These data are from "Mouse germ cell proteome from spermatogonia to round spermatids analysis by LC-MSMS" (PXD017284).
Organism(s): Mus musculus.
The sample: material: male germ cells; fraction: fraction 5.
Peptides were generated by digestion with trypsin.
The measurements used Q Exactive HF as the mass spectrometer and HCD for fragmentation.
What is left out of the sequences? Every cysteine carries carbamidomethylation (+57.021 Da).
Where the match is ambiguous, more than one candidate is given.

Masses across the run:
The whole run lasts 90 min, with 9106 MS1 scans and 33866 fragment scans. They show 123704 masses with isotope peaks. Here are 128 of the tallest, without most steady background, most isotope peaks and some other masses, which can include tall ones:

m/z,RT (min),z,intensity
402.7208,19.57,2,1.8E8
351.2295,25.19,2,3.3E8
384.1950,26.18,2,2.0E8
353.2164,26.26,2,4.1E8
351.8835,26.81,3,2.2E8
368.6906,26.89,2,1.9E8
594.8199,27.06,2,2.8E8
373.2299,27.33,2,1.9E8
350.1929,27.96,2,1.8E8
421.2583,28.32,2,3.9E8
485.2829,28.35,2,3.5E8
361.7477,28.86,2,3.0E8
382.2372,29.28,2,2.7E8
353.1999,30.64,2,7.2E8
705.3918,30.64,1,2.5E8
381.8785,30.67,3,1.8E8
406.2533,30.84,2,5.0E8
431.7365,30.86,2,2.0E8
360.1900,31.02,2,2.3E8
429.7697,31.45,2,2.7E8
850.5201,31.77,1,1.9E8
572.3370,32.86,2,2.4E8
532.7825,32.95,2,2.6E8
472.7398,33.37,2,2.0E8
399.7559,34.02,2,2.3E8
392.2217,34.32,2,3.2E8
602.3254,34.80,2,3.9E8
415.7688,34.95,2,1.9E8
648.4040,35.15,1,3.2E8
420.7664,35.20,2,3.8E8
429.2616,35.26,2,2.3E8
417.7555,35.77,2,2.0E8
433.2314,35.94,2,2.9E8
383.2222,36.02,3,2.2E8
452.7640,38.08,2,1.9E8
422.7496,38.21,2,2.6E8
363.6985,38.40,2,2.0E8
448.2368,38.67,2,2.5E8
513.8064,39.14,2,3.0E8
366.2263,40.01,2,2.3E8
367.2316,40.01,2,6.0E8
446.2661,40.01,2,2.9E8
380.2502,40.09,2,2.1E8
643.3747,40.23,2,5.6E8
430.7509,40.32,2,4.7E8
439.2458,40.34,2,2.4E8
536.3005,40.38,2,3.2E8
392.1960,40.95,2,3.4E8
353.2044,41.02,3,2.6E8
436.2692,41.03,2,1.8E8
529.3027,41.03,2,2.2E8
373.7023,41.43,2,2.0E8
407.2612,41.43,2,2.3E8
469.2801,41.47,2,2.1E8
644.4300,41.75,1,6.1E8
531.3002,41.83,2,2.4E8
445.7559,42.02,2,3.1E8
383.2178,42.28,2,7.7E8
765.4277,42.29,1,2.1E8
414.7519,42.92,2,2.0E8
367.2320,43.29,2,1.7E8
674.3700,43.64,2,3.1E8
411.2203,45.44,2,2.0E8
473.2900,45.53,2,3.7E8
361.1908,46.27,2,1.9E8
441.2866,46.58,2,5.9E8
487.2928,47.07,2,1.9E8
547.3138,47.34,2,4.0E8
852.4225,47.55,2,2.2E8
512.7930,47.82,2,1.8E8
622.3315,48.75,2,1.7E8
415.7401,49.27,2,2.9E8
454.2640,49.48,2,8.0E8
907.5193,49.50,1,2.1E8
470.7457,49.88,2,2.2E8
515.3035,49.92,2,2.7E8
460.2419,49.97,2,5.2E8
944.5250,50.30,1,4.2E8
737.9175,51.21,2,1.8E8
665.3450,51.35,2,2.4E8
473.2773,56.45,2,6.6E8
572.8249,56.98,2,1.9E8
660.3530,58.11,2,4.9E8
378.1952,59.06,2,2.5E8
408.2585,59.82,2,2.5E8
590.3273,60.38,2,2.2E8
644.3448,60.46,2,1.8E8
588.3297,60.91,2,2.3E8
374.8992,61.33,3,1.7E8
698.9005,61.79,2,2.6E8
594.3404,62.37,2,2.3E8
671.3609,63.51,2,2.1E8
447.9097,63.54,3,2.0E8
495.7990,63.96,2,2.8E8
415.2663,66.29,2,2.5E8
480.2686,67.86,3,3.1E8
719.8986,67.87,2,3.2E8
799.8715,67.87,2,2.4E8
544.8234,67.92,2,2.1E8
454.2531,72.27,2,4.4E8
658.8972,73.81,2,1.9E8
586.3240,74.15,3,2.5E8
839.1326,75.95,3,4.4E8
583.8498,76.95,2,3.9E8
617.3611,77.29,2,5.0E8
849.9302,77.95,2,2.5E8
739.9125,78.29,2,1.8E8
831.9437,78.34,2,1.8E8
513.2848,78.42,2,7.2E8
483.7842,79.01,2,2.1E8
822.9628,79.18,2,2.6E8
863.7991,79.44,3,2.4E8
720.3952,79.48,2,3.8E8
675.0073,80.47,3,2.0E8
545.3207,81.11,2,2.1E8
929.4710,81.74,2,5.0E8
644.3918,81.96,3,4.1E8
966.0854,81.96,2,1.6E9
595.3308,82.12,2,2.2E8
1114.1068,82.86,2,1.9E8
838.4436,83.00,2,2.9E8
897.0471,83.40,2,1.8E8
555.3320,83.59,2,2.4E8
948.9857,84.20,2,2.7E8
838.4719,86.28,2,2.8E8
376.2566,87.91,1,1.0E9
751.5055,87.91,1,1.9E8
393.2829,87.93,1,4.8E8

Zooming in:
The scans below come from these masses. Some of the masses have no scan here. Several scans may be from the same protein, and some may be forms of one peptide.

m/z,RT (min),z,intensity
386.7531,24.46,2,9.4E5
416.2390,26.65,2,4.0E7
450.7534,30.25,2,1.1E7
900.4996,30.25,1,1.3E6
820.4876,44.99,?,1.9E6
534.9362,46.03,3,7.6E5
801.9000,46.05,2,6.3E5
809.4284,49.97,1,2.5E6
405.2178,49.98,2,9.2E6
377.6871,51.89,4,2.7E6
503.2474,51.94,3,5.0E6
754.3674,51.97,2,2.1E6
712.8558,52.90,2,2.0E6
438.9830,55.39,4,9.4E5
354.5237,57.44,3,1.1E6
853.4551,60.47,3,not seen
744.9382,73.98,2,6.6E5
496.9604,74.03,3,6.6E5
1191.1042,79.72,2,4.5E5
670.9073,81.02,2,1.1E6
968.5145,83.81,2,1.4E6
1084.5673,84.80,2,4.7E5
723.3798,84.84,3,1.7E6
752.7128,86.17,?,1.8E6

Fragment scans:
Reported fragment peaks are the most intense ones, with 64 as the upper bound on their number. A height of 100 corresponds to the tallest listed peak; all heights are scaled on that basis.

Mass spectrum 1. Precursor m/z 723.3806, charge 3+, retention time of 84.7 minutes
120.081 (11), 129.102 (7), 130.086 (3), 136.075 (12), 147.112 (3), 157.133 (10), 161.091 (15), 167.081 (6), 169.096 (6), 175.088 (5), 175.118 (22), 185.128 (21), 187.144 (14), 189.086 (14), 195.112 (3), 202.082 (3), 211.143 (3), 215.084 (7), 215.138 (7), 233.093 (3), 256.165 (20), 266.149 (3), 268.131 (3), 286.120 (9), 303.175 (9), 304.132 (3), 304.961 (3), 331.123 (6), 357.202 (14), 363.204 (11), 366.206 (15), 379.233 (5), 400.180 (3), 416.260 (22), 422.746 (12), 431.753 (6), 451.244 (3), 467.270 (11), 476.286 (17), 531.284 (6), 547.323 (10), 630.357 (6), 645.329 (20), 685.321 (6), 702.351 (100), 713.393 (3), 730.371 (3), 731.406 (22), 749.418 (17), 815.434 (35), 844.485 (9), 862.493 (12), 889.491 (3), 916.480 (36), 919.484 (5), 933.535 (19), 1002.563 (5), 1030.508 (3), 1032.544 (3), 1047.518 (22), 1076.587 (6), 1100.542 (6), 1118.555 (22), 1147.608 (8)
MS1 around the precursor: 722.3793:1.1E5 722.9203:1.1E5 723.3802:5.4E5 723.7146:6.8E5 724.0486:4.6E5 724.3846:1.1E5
Peak annotations: 175.12 [y1 +R] | 303.18 [y2 +Q] | 416.26 [y3 +L] | 531.28 [y4 +D] | 266.15 [y4 2+] | 645.33 [y5 +N] | 702.35 [y6 +G] | 815.43 [y7 +L] | 916.48 [y8 +T] | 1047.52 [y9 +M] | 1118.56 [y10 +A] | 189.09 [b2 +TS] | 685.32 [y6-NH3] | 1100.54 [y10-H2O] | 268.13 [b3-H2O] | 919.48 [b10-H2O] | 161.09 [a2] | 157.13 [internal AI-CO] | 169.10 [internal PA] | 185.13 [internal AI] | 187.14 [internal TI-CO] | 195.11 [internal PP] | 215.08 [internal MT-H2O] | 215.14 [internal TI] | 233.09 [internal MT] | 256.17 [internal AIA] | 286.12 [internal AMT-H2O] | 304.13 [internal AMT] | 363.20 [internal PPPA] | 379.23 [internal PPAI] | 400.18 [internal LGND] | 476.29 [internal PPPAI] | 547.32 [internal PPPAIA]
Shortlist:
1. TSPPPAIATTIAMTLGNDLQR - confident, 99%

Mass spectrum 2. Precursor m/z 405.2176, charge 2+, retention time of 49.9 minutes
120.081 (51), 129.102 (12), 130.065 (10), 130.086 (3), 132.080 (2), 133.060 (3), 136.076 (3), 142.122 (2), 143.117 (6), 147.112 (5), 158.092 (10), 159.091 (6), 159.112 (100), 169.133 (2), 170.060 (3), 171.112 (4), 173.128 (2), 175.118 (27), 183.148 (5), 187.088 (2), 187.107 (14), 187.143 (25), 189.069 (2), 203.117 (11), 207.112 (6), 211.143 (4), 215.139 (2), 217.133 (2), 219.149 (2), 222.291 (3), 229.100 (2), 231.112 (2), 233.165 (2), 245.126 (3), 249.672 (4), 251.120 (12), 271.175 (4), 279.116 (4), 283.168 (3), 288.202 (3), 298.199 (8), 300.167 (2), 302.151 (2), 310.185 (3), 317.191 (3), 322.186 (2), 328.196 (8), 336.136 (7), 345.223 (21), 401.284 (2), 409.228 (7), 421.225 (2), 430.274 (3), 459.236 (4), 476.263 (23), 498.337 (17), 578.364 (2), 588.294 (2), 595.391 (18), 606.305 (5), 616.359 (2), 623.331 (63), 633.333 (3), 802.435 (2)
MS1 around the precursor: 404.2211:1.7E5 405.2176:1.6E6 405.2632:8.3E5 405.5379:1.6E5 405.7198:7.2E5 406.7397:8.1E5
Peak annotations: 175.12 [y1 +R] | 288.20 [y2 +L] | 345.22 [y3 +G] | 476.26 [y4 +M] | 623.33 [y5 +F] | 187.11 [b2 +SV] | 158.09 [y1-NH3] | 271.18 [y2-NH3] | 328.20 [y3-NH3] | 459.24 [y4-NH3] | 606.31 [y5-NH3] | 159.11 [a2] | 143.12 [internal GL-CO] | 171.11 [internal GL] | 189.07 [internal MG] | 251.12 [internal FM-CO] | 279.12 [internal FM] | 302.15 [internal MGL] | 336.14 [internal FMG] | 120.08 [imm(F)]
Shortlist:
1. SVFMGLR - confident, 98%

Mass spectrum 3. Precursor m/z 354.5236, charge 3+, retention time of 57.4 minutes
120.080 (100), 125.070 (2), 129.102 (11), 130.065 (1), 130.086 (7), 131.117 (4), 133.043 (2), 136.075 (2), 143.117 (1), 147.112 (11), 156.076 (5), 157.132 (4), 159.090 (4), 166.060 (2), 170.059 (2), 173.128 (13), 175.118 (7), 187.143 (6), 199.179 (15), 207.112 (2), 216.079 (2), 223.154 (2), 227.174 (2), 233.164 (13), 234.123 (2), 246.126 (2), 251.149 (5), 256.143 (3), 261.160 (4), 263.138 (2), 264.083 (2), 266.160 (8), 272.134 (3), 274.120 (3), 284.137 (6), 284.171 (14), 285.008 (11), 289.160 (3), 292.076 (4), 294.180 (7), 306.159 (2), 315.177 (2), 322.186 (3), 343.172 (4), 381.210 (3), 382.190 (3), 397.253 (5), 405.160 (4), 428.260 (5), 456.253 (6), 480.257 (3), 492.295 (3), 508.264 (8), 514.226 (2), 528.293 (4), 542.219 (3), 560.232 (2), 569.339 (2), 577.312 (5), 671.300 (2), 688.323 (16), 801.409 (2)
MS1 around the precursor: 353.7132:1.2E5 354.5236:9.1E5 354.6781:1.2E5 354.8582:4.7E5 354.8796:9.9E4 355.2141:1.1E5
Peak annotations: 147.11 [y1 +K] | 284.17 [y2 +H] | 397.25 [y3 +L] | 528.29 [y4 +M] | 688.32 [y5 +C] | 801.41 [y6 +I] | 261.16 [b2 +FL] | 129.10 [y1-H2O] | 130.09 [y1-NH3] | 266.16 [y2-H2O] | 671.30 [y5-NH3] | 233.16 [a2] | 199.18 [internal LI-CO] | 223.15 [internal LH-CO] | 227.17 [internal LI] | 246.13 [internal IC-CO] | 251.15 [internal LH] | 264.08 [internal CM-CO] | 274.12 [internal IC] | 292.08 [internal CM] | 382.19 [internal MLH] | 405.16 [internal ICM] | 542.22 [internal CMLH] | 120.08 [imm(F)] | 133.04 [imm(C(cam))]
Shortlist:
1. FLICMLHK - confident, 99%

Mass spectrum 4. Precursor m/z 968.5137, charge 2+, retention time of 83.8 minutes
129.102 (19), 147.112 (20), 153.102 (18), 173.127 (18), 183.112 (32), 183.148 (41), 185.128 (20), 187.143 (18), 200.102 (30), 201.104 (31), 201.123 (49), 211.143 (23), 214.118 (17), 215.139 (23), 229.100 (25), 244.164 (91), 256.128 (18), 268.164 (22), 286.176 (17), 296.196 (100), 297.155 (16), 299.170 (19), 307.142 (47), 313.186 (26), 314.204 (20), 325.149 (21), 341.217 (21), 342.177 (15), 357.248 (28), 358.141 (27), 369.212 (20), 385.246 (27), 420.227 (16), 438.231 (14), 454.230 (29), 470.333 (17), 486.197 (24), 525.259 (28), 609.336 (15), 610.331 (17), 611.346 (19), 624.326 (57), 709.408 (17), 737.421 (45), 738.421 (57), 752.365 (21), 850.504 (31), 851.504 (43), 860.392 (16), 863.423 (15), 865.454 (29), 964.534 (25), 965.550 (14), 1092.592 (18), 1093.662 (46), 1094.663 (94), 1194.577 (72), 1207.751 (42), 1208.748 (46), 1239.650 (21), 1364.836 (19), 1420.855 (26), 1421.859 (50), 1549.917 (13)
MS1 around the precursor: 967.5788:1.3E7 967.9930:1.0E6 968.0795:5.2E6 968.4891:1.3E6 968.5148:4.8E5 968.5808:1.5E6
Peak annotations: 147.11 [y1 +K] | 1194.58 [y11] | 256.13 [b3 +TPG] | 369.21 [b4 +I] | 129.10 [y1-H2O] | 611.35 [b6-H2O] | 341.22 [a4]
Shortlist:
1. TPGIIFIPGYLSNMN(+0.98)GIK - doubtful, 20%
2. TPGIIFIPGYLSN(+0.98)MNGIK - doubtful, 10%
3. something else - leaning, 70%

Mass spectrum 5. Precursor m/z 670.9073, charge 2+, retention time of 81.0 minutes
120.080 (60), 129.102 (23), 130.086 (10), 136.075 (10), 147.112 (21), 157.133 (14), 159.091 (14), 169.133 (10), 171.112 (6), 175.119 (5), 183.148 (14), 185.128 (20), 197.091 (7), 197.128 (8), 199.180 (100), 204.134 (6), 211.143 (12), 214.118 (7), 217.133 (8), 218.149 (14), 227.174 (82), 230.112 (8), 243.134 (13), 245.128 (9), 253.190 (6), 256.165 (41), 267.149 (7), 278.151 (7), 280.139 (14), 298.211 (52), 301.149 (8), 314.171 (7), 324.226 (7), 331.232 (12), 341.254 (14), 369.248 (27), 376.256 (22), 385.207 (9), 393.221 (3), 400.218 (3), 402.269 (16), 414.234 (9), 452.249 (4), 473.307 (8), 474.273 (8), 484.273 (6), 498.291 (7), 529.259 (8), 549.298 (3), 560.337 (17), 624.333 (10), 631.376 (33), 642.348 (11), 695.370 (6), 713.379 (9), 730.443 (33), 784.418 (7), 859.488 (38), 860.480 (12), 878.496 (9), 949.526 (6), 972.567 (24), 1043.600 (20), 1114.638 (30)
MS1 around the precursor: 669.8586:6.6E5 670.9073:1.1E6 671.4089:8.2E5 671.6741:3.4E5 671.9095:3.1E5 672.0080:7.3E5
Peak annotations: 147.11 [y1 +K] | 218.15 [y2 +A] | 331.23 [y3 +L] | 402.27 [y4 +A] | 473.31 [y5 +A] | 560.34 [y6 +S] | 631.38 [y7 +A] | 730.44 [y8 +V] | 859.49 [y9 +E] | 972.57 [y10 +L] | 1043.60 [y11 +A] | 1114.64 [y12 +A] | 227.17 [b2 +LL] | 298.21 [b3 +A] | 369.25 [b4 +A] | 129.10 [y1-H2O] | 130.09 [y1-NH3] | 199.18 [a2] | 341.25 [a4] | 157.13 [internal LA-CO] | 171.11 [internal VA] | 185.13 [internal LA] | 230.11 [internal ASA] | 243.13 [internal LE] | 256.17 [internal LAA] | 301.15 [internal ASAA] | 314.17 [internal ALE] | 385.21 [internal AALE]
Shortlist:
1. LLAALEVASAALAK - confident, 99%

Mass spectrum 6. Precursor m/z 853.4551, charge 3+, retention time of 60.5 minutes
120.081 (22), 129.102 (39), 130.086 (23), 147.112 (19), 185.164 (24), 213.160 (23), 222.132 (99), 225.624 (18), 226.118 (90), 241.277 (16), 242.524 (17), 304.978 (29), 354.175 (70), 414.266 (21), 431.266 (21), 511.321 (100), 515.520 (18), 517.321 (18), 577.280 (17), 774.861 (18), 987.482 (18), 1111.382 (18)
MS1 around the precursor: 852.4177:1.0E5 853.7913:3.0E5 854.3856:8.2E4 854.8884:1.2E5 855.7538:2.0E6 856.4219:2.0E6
Peak annotations: -
Shortlist: not identified

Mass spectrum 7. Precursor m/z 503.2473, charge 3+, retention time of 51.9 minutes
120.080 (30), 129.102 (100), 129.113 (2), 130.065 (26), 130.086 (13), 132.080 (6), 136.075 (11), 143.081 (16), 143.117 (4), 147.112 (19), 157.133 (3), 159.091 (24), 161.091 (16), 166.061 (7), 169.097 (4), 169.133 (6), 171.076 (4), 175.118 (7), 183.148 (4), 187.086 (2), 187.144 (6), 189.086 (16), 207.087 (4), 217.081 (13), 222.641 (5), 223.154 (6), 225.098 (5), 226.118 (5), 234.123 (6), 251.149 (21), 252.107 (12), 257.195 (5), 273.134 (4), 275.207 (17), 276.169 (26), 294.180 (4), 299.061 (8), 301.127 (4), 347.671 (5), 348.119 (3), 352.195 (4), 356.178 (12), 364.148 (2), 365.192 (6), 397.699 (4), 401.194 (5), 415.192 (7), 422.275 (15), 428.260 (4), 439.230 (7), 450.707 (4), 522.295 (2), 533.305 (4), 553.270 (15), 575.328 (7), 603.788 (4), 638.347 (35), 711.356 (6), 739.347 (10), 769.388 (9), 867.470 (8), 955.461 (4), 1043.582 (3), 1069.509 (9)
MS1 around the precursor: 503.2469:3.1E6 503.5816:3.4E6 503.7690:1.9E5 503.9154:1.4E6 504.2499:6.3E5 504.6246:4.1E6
Peak annotations: 147.11 [y1 +K] | 275.21 [y2 +K] | 422.28 [y3 +F] | 638.35 [y5 +SE] | 769.39 [y6 +M] | 955.46 [y7 +W] | 1069.51 [y8 +N] | 603.79 [y9 2+ +H] | 189.09 [b2 +ST] | 439.23 [b4 +LH] | 553.27 [b5 +N] | 739.35 [b6 +W] | 129.10 [y1-H2O] | 130.09 [y1-NH3] | 257.20 [y2-H2O] | 533.31 [y4-H2O] | 171.08 [b2-H2O] | 161.09 [a2] | 711.36 [a6] | 348.12 [internal MSE] | 352.20 [internal TLH] | 364.15 [internal SEF] | 365.19 [internal LHN] | 120.08 [imm(F)] | 159.09 [imm(W)]
Shortlist:
1. STLHNWMSEFKK - confident, 99%

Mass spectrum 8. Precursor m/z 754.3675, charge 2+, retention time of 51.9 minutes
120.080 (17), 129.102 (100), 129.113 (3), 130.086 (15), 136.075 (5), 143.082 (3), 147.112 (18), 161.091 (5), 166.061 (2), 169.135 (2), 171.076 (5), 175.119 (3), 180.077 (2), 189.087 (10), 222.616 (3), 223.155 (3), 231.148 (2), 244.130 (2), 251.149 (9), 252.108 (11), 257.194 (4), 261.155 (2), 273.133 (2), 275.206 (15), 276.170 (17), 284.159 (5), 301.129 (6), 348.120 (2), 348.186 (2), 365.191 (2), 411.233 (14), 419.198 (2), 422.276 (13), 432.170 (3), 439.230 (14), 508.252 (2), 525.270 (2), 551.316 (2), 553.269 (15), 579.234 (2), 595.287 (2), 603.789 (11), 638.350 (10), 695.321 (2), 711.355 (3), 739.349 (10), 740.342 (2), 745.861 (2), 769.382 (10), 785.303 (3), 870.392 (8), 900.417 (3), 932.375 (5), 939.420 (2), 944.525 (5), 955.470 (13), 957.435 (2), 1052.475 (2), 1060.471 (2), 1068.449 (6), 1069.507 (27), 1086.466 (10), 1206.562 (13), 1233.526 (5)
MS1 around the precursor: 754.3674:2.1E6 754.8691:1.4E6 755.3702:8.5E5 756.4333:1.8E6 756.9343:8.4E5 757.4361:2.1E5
The same neutral mass as scan 7, at another charge and at about the same time. Recurring here: scan 7's y1, y2, y3, y5, y6, y7, y8 and y9 2+.
Peak annotations: 147.11 [y1 +K] | 275.21 [y2 +K] | 422.28 [y3 +F] | 551.32 [y4 +E] | 638.35 [y5 +S] | 769.38 [y6 +M] | 955.47 [y7 +W] | 1069.51 [y8 +N] | 1206.56 [y9 +H] | 603.79 [y9 2+] | 189.09 [b2 +ST] | 439.23 [b4 +LH] | 553.27 [b5 +N] | 739.35 [b6 +W] | 870.39 [b7 +M] | 957.44 [b8 +S] | 1086.47 [b9 +E] | 1233.53 [b10 +F] | 129.10 [y1-H2O] | 130.09 [y1-NH3] | 257.19 [y2-H2O] | 1052.48 [y8-NH3] | 171.08 [b2-H2O] | 284.16 [b3-H2O] | 939.42 [b8-H2O] | 1068.45 [b9-H2O] | 161.09 [a2] | 411.23 [a4] | 711.36 [a6] | 745.86 [prec-NH3 2+] | 223.16 [internal LH-CO] | 251.15 [internal LH] | 252.11 [internal HN] | 273.13 [internal NW-CO] | 276.17 [internal FK] | 301.13 [internal NW] | 348.12 [internal MSE] | 365.19 [internal LHN] | 432.17 [internal NWM] | 120.08 [imm(F)]
Shortlist:
1. STLHNWMSEFKK - confident, 99%

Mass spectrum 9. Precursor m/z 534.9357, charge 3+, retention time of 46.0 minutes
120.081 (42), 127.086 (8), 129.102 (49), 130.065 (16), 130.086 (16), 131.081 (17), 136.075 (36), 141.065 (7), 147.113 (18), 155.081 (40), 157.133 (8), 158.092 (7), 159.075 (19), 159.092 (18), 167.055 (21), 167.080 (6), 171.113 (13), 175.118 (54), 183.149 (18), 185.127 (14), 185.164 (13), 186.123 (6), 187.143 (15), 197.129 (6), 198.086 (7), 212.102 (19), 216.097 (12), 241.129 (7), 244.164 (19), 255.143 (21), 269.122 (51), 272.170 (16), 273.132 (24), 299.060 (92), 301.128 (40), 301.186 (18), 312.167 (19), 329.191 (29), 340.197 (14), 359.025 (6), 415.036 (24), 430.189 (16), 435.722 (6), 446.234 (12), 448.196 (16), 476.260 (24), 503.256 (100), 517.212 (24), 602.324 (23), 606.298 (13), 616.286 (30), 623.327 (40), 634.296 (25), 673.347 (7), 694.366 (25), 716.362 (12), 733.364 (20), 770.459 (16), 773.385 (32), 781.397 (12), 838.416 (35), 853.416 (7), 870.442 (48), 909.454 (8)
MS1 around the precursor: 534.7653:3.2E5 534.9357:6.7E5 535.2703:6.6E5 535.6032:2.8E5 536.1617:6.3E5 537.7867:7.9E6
Peak annotations: 175.12 [y1 +R] | 272.17 [y2 +P] | 446.23 [y4 +SS] | 503.26 [y5 +G] | 602.32 [y6 +V] | 716.36 [y7 +N] | 773.39 [y8 +G] | 870.44 [y9 +P] | 435.72 [y9 2+] | 301.13 [b2 +HY] | 448.20 [b3 +F] | 634.30 [b5 +SV] | 733.36 [b6 +V] | 158.09 [y1-NH3] | 255.14 [y2-NH3] | 853.42 [y9-NH3] | 430.19 [b3-H2O] | 517.21 [b4-H2O] | 616.29 [b5-H2O] | 273.13 [a2] | 606.30 [a5] | 127.09 [internal PG-CO] | 155.08 [internal PG] | 197.13 [internal VP] | 269.12 [internal PGN] | 120.08 [imm(F)] | 136.08 [imm(Y)]
Shortlist:
1. HYFSVVPGNVGSSPR - confident, 99%

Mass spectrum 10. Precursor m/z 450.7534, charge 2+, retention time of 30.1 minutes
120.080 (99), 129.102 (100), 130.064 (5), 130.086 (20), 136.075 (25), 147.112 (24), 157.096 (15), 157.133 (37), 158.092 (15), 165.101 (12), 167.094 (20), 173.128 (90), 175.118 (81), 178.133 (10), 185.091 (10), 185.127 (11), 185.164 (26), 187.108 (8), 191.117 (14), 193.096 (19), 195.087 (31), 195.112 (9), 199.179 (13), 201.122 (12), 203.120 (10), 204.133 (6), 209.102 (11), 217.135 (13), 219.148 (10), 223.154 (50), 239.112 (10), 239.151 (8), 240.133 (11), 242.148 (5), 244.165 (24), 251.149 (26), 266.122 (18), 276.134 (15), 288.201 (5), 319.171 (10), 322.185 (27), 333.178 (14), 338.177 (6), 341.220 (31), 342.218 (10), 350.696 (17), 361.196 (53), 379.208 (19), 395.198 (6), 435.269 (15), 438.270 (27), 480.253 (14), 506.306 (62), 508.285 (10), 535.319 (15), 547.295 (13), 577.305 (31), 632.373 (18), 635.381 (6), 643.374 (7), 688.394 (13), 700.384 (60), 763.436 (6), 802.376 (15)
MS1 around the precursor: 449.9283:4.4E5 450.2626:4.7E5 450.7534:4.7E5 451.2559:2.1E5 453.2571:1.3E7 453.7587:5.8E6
Peak annotations: 175.12 [y1 +R] | 288.20 [y2 +I] | 435.27 [y3 +F] | 506.31 [y4 +A] | 322.19 [y5 2+ +H] | 700.38 [y6 +G] | 350.70 [y6 2+] | 201.12 [b2 +SL] | 395.20 [b4 +GH] | 158.09 [y1-NH3] | 240.13 [b3-H2O] | 173.13 [a2] | 266.12 [internal GHA] | 379.21 [internal LGHA] | 120.08 [imm(F)]
Shortlist:
1. SLGHAFIR - confident, 99%

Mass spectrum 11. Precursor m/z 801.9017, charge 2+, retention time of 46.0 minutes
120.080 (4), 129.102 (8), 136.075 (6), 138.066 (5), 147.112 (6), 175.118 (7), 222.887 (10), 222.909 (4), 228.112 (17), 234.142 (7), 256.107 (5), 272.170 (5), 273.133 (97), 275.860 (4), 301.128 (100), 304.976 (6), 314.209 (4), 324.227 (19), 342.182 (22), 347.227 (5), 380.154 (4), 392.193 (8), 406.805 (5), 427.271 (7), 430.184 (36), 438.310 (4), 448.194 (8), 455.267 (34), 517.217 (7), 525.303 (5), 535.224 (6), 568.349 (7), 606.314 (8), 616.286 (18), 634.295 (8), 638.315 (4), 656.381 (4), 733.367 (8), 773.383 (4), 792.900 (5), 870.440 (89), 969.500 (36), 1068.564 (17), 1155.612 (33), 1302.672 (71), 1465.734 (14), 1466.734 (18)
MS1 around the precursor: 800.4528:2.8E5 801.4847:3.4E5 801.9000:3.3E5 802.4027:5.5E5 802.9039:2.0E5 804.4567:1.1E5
Same neutral mass as scan 9, in a different charge state and at about the same time. Shared peaks include that scan's b2, b3, b5, b6, y1, y2, y8 and y9.
Peak annotations: 175.12 [y1 +R] | 272.17 [y2 +P] | 773.38 [y8] | 870.44 [y9 +P] | 969.50 [y10 +V] | 1068.56 [y11 +V] | 1155.61 [y12 +S] | 1302.67 [y13 +F] | 1465.73 [y14 +Y] | 301.13 [b2 +HY] | 448.19 [b3 +F] | 535.22 [b4 +S] | 634.30 [b5 +V] | 733.37 [b6 +V] | 430.18 [b3-H2O] | 517.22 [b4-H2O] | 616.29 [b5-H2O] | 273.13 [a2] | 792.90 [prec-H2O 2+] | 120.08 [imm(F)] | 136.08 [imm(Y)] | 1466.73 [y14 isotope]
Shortlist:
1. HYFSVVPGNVGSSPR - confident, 99%

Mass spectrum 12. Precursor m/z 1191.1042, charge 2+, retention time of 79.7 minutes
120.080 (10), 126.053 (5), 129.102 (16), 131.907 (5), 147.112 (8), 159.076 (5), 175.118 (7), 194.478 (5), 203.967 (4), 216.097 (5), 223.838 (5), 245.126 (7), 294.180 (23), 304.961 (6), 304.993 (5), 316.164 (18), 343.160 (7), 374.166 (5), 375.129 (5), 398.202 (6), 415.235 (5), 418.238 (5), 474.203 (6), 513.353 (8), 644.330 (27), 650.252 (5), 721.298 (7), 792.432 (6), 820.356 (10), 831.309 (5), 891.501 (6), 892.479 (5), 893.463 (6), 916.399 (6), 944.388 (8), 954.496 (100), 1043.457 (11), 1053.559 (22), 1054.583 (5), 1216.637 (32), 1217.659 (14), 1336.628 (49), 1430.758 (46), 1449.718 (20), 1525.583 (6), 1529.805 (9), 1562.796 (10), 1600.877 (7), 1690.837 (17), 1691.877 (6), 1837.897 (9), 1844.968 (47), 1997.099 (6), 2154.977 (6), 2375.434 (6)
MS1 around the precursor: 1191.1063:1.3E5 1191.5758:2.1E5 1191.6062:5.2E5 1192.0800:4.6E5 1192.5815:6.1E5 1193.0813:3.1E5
Peak annotations: 175.12 [y1 +R] | 418.24 [y4 +GSV] | 644.33 [y6 +PE] | 954.50 [y9 +PNV] | 1053.56 [y10 +V] | 1216.64 [y11 +Y] | 1430.76 [y13 +TL] | 1529.81 [y14 +V] | 1600.88 [y15 +A] | 1844.97 [y17 +PF] | 159.08 [b2 +AS] | 374.17 [b4 +SQ] | 792.43 [y15-NH3 2+] | 216.10 [internal SQ] | 245.13 [internal PF] | 316.16 [internal PFA] | 415.24 [internal PFAV] | 120.08 [imm(F)]
Shortlist:
1. ASSQYPFAVTLYVPNVPEGSVR - confident, 99%

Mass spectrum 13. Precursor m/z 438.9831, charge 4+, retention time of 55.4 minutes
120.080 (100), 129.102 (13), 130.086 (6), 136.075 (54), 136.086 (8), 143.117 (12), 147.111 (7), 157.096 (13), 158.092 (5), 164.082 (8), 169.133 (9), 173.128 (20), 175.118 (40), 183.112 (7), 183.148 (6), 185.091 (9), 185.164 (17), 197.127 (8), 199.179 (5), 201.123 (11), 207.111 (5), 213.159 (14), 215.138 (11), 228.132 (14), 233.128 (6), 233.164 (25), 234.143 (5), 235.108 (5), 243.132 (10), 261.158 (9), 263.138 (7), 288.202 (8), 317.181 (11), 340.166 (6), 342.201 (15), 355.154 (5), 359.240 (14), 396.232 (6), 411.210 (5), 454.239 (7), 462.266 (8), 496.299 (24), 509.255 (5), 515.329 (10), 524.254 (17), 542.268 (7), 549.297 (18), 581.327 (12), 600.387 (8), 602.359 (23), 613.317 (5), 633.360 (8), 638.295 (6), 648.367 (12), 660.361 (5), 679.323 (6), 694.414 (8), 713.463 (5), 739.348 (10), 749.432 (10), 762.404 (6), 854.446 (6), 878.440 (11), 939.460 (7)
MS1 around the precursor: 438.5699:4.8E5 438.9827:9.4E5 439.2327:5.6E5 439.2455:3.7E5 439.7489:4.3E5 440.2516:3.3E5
Peak annotations: 175.12 [y1 +R] | 288.20 [y2 +L] | 359.24 [y3 +A] | 496.30 [y4 +H] | 633.36 [y5 +H] | 317.18 [y5 2+] | 411.21 [y7 2+ +GM] | 878.44 [y8 +G] | 213.16 [b2 +VL] | 342.20 [b3 +E] | 762.40 [b7] | 158.09 [y1-NH3] | 185.16 [a2] | 228.13 [internal GIG] | 136.08 [imm(Y)]
Shortlist:
1. VLELYSGIGGMHHALR - confident, 99%

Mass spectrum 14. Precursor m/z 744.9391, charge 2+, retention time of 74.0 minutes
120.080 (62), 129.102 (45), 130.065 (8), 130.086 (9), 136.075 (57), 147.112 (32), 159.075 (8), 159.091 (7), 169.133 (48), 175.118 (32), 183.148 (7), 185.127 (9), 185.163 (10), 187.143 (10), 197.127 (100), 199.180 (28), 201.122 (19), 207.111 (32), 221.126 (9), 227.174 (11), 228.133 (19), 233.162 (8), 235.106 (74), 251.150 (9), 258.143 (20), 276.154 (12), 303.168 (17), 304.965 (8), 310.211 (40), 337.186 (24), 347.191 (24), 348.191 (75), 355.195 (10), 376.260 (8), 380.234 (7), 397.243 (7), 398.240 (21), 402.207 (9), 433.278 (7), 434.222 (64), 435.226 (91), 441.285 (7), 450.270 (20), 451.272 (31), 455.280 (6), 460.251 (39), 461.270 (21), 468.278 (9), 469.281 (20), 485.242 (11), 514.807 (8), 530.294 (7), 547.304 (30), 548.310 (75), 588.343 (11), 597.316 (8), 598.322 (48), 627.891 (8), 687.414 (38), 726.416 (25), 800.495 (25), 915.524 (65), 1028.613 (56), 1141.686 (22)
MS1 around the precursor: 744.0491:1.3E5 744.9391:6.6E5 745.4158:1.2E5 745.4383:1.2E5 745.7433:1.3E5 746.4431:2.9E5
Peak annotations: 175.12 [y1 +R] | 460.25 [y4 +PTS] | 588.34 [y5 +K] | 687.41 [y6 +V] | 800.50 [y7 +I] | 915.52 [y8 +D] | 1028.61 [y9 +L] | 514.81 [y9 2+] | 1141.69 [y10 +L] | 627.89 [y11 2+ +L] | 235.11 [b2 +YA] | 348.19 [b3 +L] | 461.27 [b4 +L] | 207.11 [a2] | 433.28 [a4] | 136.08 [imm(Y)]
Shortlist:
1. YALLLDIVKPTSR - confident, 99%

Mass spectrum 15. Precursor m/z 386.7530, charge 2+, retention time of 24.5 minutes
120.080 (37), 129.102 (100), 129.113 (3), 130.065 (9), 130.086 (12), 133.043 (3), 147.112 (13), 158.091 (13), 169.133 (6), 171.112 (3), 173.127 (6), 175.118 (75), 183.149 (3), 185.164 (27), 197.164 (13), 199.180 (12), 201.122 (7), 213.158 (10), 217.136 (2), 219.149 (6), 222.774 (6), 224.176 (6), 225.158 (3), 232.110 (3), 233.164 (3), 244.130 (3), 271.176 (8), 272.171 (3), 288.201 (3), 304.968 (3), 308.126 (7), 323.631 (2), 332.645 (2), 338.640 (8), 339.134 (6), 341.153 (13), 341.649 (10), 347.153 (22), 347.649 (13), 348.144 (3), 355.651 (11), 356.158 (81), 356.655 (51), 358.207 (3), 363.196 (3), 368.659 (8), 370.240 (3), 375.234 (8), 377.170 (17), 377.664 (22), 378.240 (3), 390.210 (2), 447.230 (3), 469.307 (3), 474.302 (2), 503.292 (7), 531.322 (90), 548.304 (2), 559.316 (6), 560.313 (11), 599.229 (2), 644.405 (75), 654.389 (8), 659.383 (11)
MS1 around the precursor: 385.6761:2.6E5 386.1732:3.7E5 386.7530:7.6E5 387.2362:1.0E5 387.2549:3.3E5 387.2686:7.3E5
Peak annotations: 175.12 [y1 +R] | 288.20 [y2 +I] | 375.23 [y3 +S] | 474.30 [y4 +V] | 531.32 [y5 +G] | 644.41 [y6 +L] | 158.09 [y1-NH3] | 271.18 [y2-NH3] | 358.21 [y3-NH3] | 224.18 [b2-H2O] | 225.16 [b2-NH3] | 378.24 [prec-NH3 2+] | 244.13 [internal GVS] | 129.11 [imm(R)]
Shortlist:
1. KLGVSIR - confident, 99%

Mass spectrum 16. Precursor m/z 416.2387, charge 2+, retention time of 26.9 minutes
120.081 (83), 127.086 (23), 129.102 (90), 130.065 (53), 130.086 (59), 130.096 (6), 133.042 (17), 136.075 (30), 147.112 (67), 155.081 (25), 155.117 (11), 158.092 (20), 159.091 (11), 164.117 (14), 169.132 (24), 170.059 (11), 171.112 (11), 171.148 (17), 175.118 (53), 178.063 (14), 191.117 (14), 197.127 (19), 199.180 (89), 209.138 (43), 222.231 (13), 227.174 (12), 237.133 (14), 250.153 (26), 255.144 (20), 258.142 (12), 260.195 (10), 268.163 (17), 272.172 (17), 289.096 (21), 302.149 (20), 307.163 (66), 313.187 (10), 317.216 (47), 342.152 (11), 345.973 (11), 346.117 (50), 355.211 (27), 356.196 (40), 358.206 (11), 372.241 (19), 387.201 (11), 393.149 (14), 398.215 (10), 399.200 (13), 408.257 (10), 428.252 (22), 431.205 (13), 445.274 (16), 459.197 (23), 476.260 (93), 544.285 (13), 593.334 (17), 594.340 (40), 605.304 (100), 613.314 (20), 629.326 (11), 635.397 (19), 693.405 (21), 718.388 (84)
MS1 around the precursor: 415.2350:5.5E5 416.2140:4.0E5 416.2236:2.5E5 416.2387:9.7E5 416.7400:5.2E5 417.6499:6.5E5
Peak annotations: 147.11 [y1 +K] | 260.20 [y2 +L] | 317.22 [y3 +G] | 445.27 [y4 +Q] | 605.30 [y5 +C] | 718.39 [y6 +L] | 227.17 [b2 +IL] | 387.20 [b3 +C] | 129.10 [y1-H2O] | 130.09 [y1-NH3] | 428.25 [y4-NH3] | 199.18 [a2] | 346.12 [internal CQG] | 459.20 [internal LCQG] | 133.04 [imm(C(cam))]
Shortlist:
1. ILCQGLK - tentative, 60%
2. IICQGIK - tentative, 40%

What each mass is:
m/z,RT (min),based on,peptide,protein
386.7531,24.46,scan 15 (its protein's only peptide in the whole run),KLGVSIR,Nherf1 (rests on one peptide)
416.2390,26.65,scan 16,ILCQGLK (I or L uncertain),Rnh1 (or a close relative)
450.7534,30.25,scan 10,SLGHAFIR,Abhd10
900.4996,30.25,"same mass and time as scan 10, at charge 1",SLGHAFIR,Abhd10
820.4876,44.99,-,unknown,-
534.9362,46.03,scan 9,HYFSVVPGNVGSSPR,Ints7
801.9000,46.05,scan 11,HYFSVVPGNVGSSPR,Ints7
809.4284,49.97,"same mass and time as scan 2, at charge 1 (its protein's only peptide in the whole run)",SVFMGLR,Rfx2 (or a close relative) (rests on one peptide)
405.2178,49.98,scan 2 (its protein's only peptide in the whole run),SVFMGLR,Rfx2 (or a close relative) (rests on one peptide)
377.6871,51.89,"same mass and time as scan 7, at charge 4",STLHNWMSEFKK,Smarca5
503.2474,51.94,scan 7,STLHNWMSEFKK,Smarca5
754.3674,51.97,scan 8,STLHNWMSEFKK,Smarca5
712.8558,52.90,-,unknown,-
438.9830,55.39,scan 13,VLELYSGIGGMHHALR,Trdmt1
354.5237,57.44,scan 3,FLICMLHK,Smarca5 (or a close relative)
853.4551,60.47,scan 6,unknown,-
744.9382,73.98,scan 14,YALLLDIVKPTSR,Trdmt1
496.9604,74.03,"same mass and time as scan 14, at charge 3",YALLLDIVKPTSR,Trdmt1
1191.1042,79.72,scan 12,ASSQYPFAVTLYVPNVPEGSVR,Rabgap1l
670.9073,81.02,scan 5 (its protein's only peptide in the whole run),LLAALEVASAALAK,Ulk3 (rests on one peptide)
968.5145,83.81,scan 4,TPGIIFIPGYLSNMN(+0.98)GIK (only a guess),"Abhd10, if the peptide is right"
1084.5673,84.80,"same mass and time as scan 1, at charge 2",TSPPPAIATTIAMTLGNDLQR,Ints7
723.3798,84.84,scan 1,TSPPPAIATTIAMTLGNDLQR,Ints7
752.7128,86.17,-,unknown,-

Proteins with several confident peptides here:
- Scans 1, 9 and 11: 2 peptides of Integrator complex subunit 7 (Ints7, Q7TQK1). These scans cover residues 326-340 and 643-663 of its 966 residues.
- Scans 3, 7 and 8: 2 peptides of SWI/SNF-related matrix-associated actin-dependent regulator of chromatin subfamily A member 5 (Smarca5, Q91ZW3). These scans cover residues 238-249 and 953-960 of its 1051 residues. 1 of the peptides could also come from a close relative.
- Scans 13 and 14: 2 peptides of tRNA (cytosine(38)-C(5))-methyltransferase (Trdmt1, O55055). These scans cover residues 6-21 and 276-288 of its 415 residues.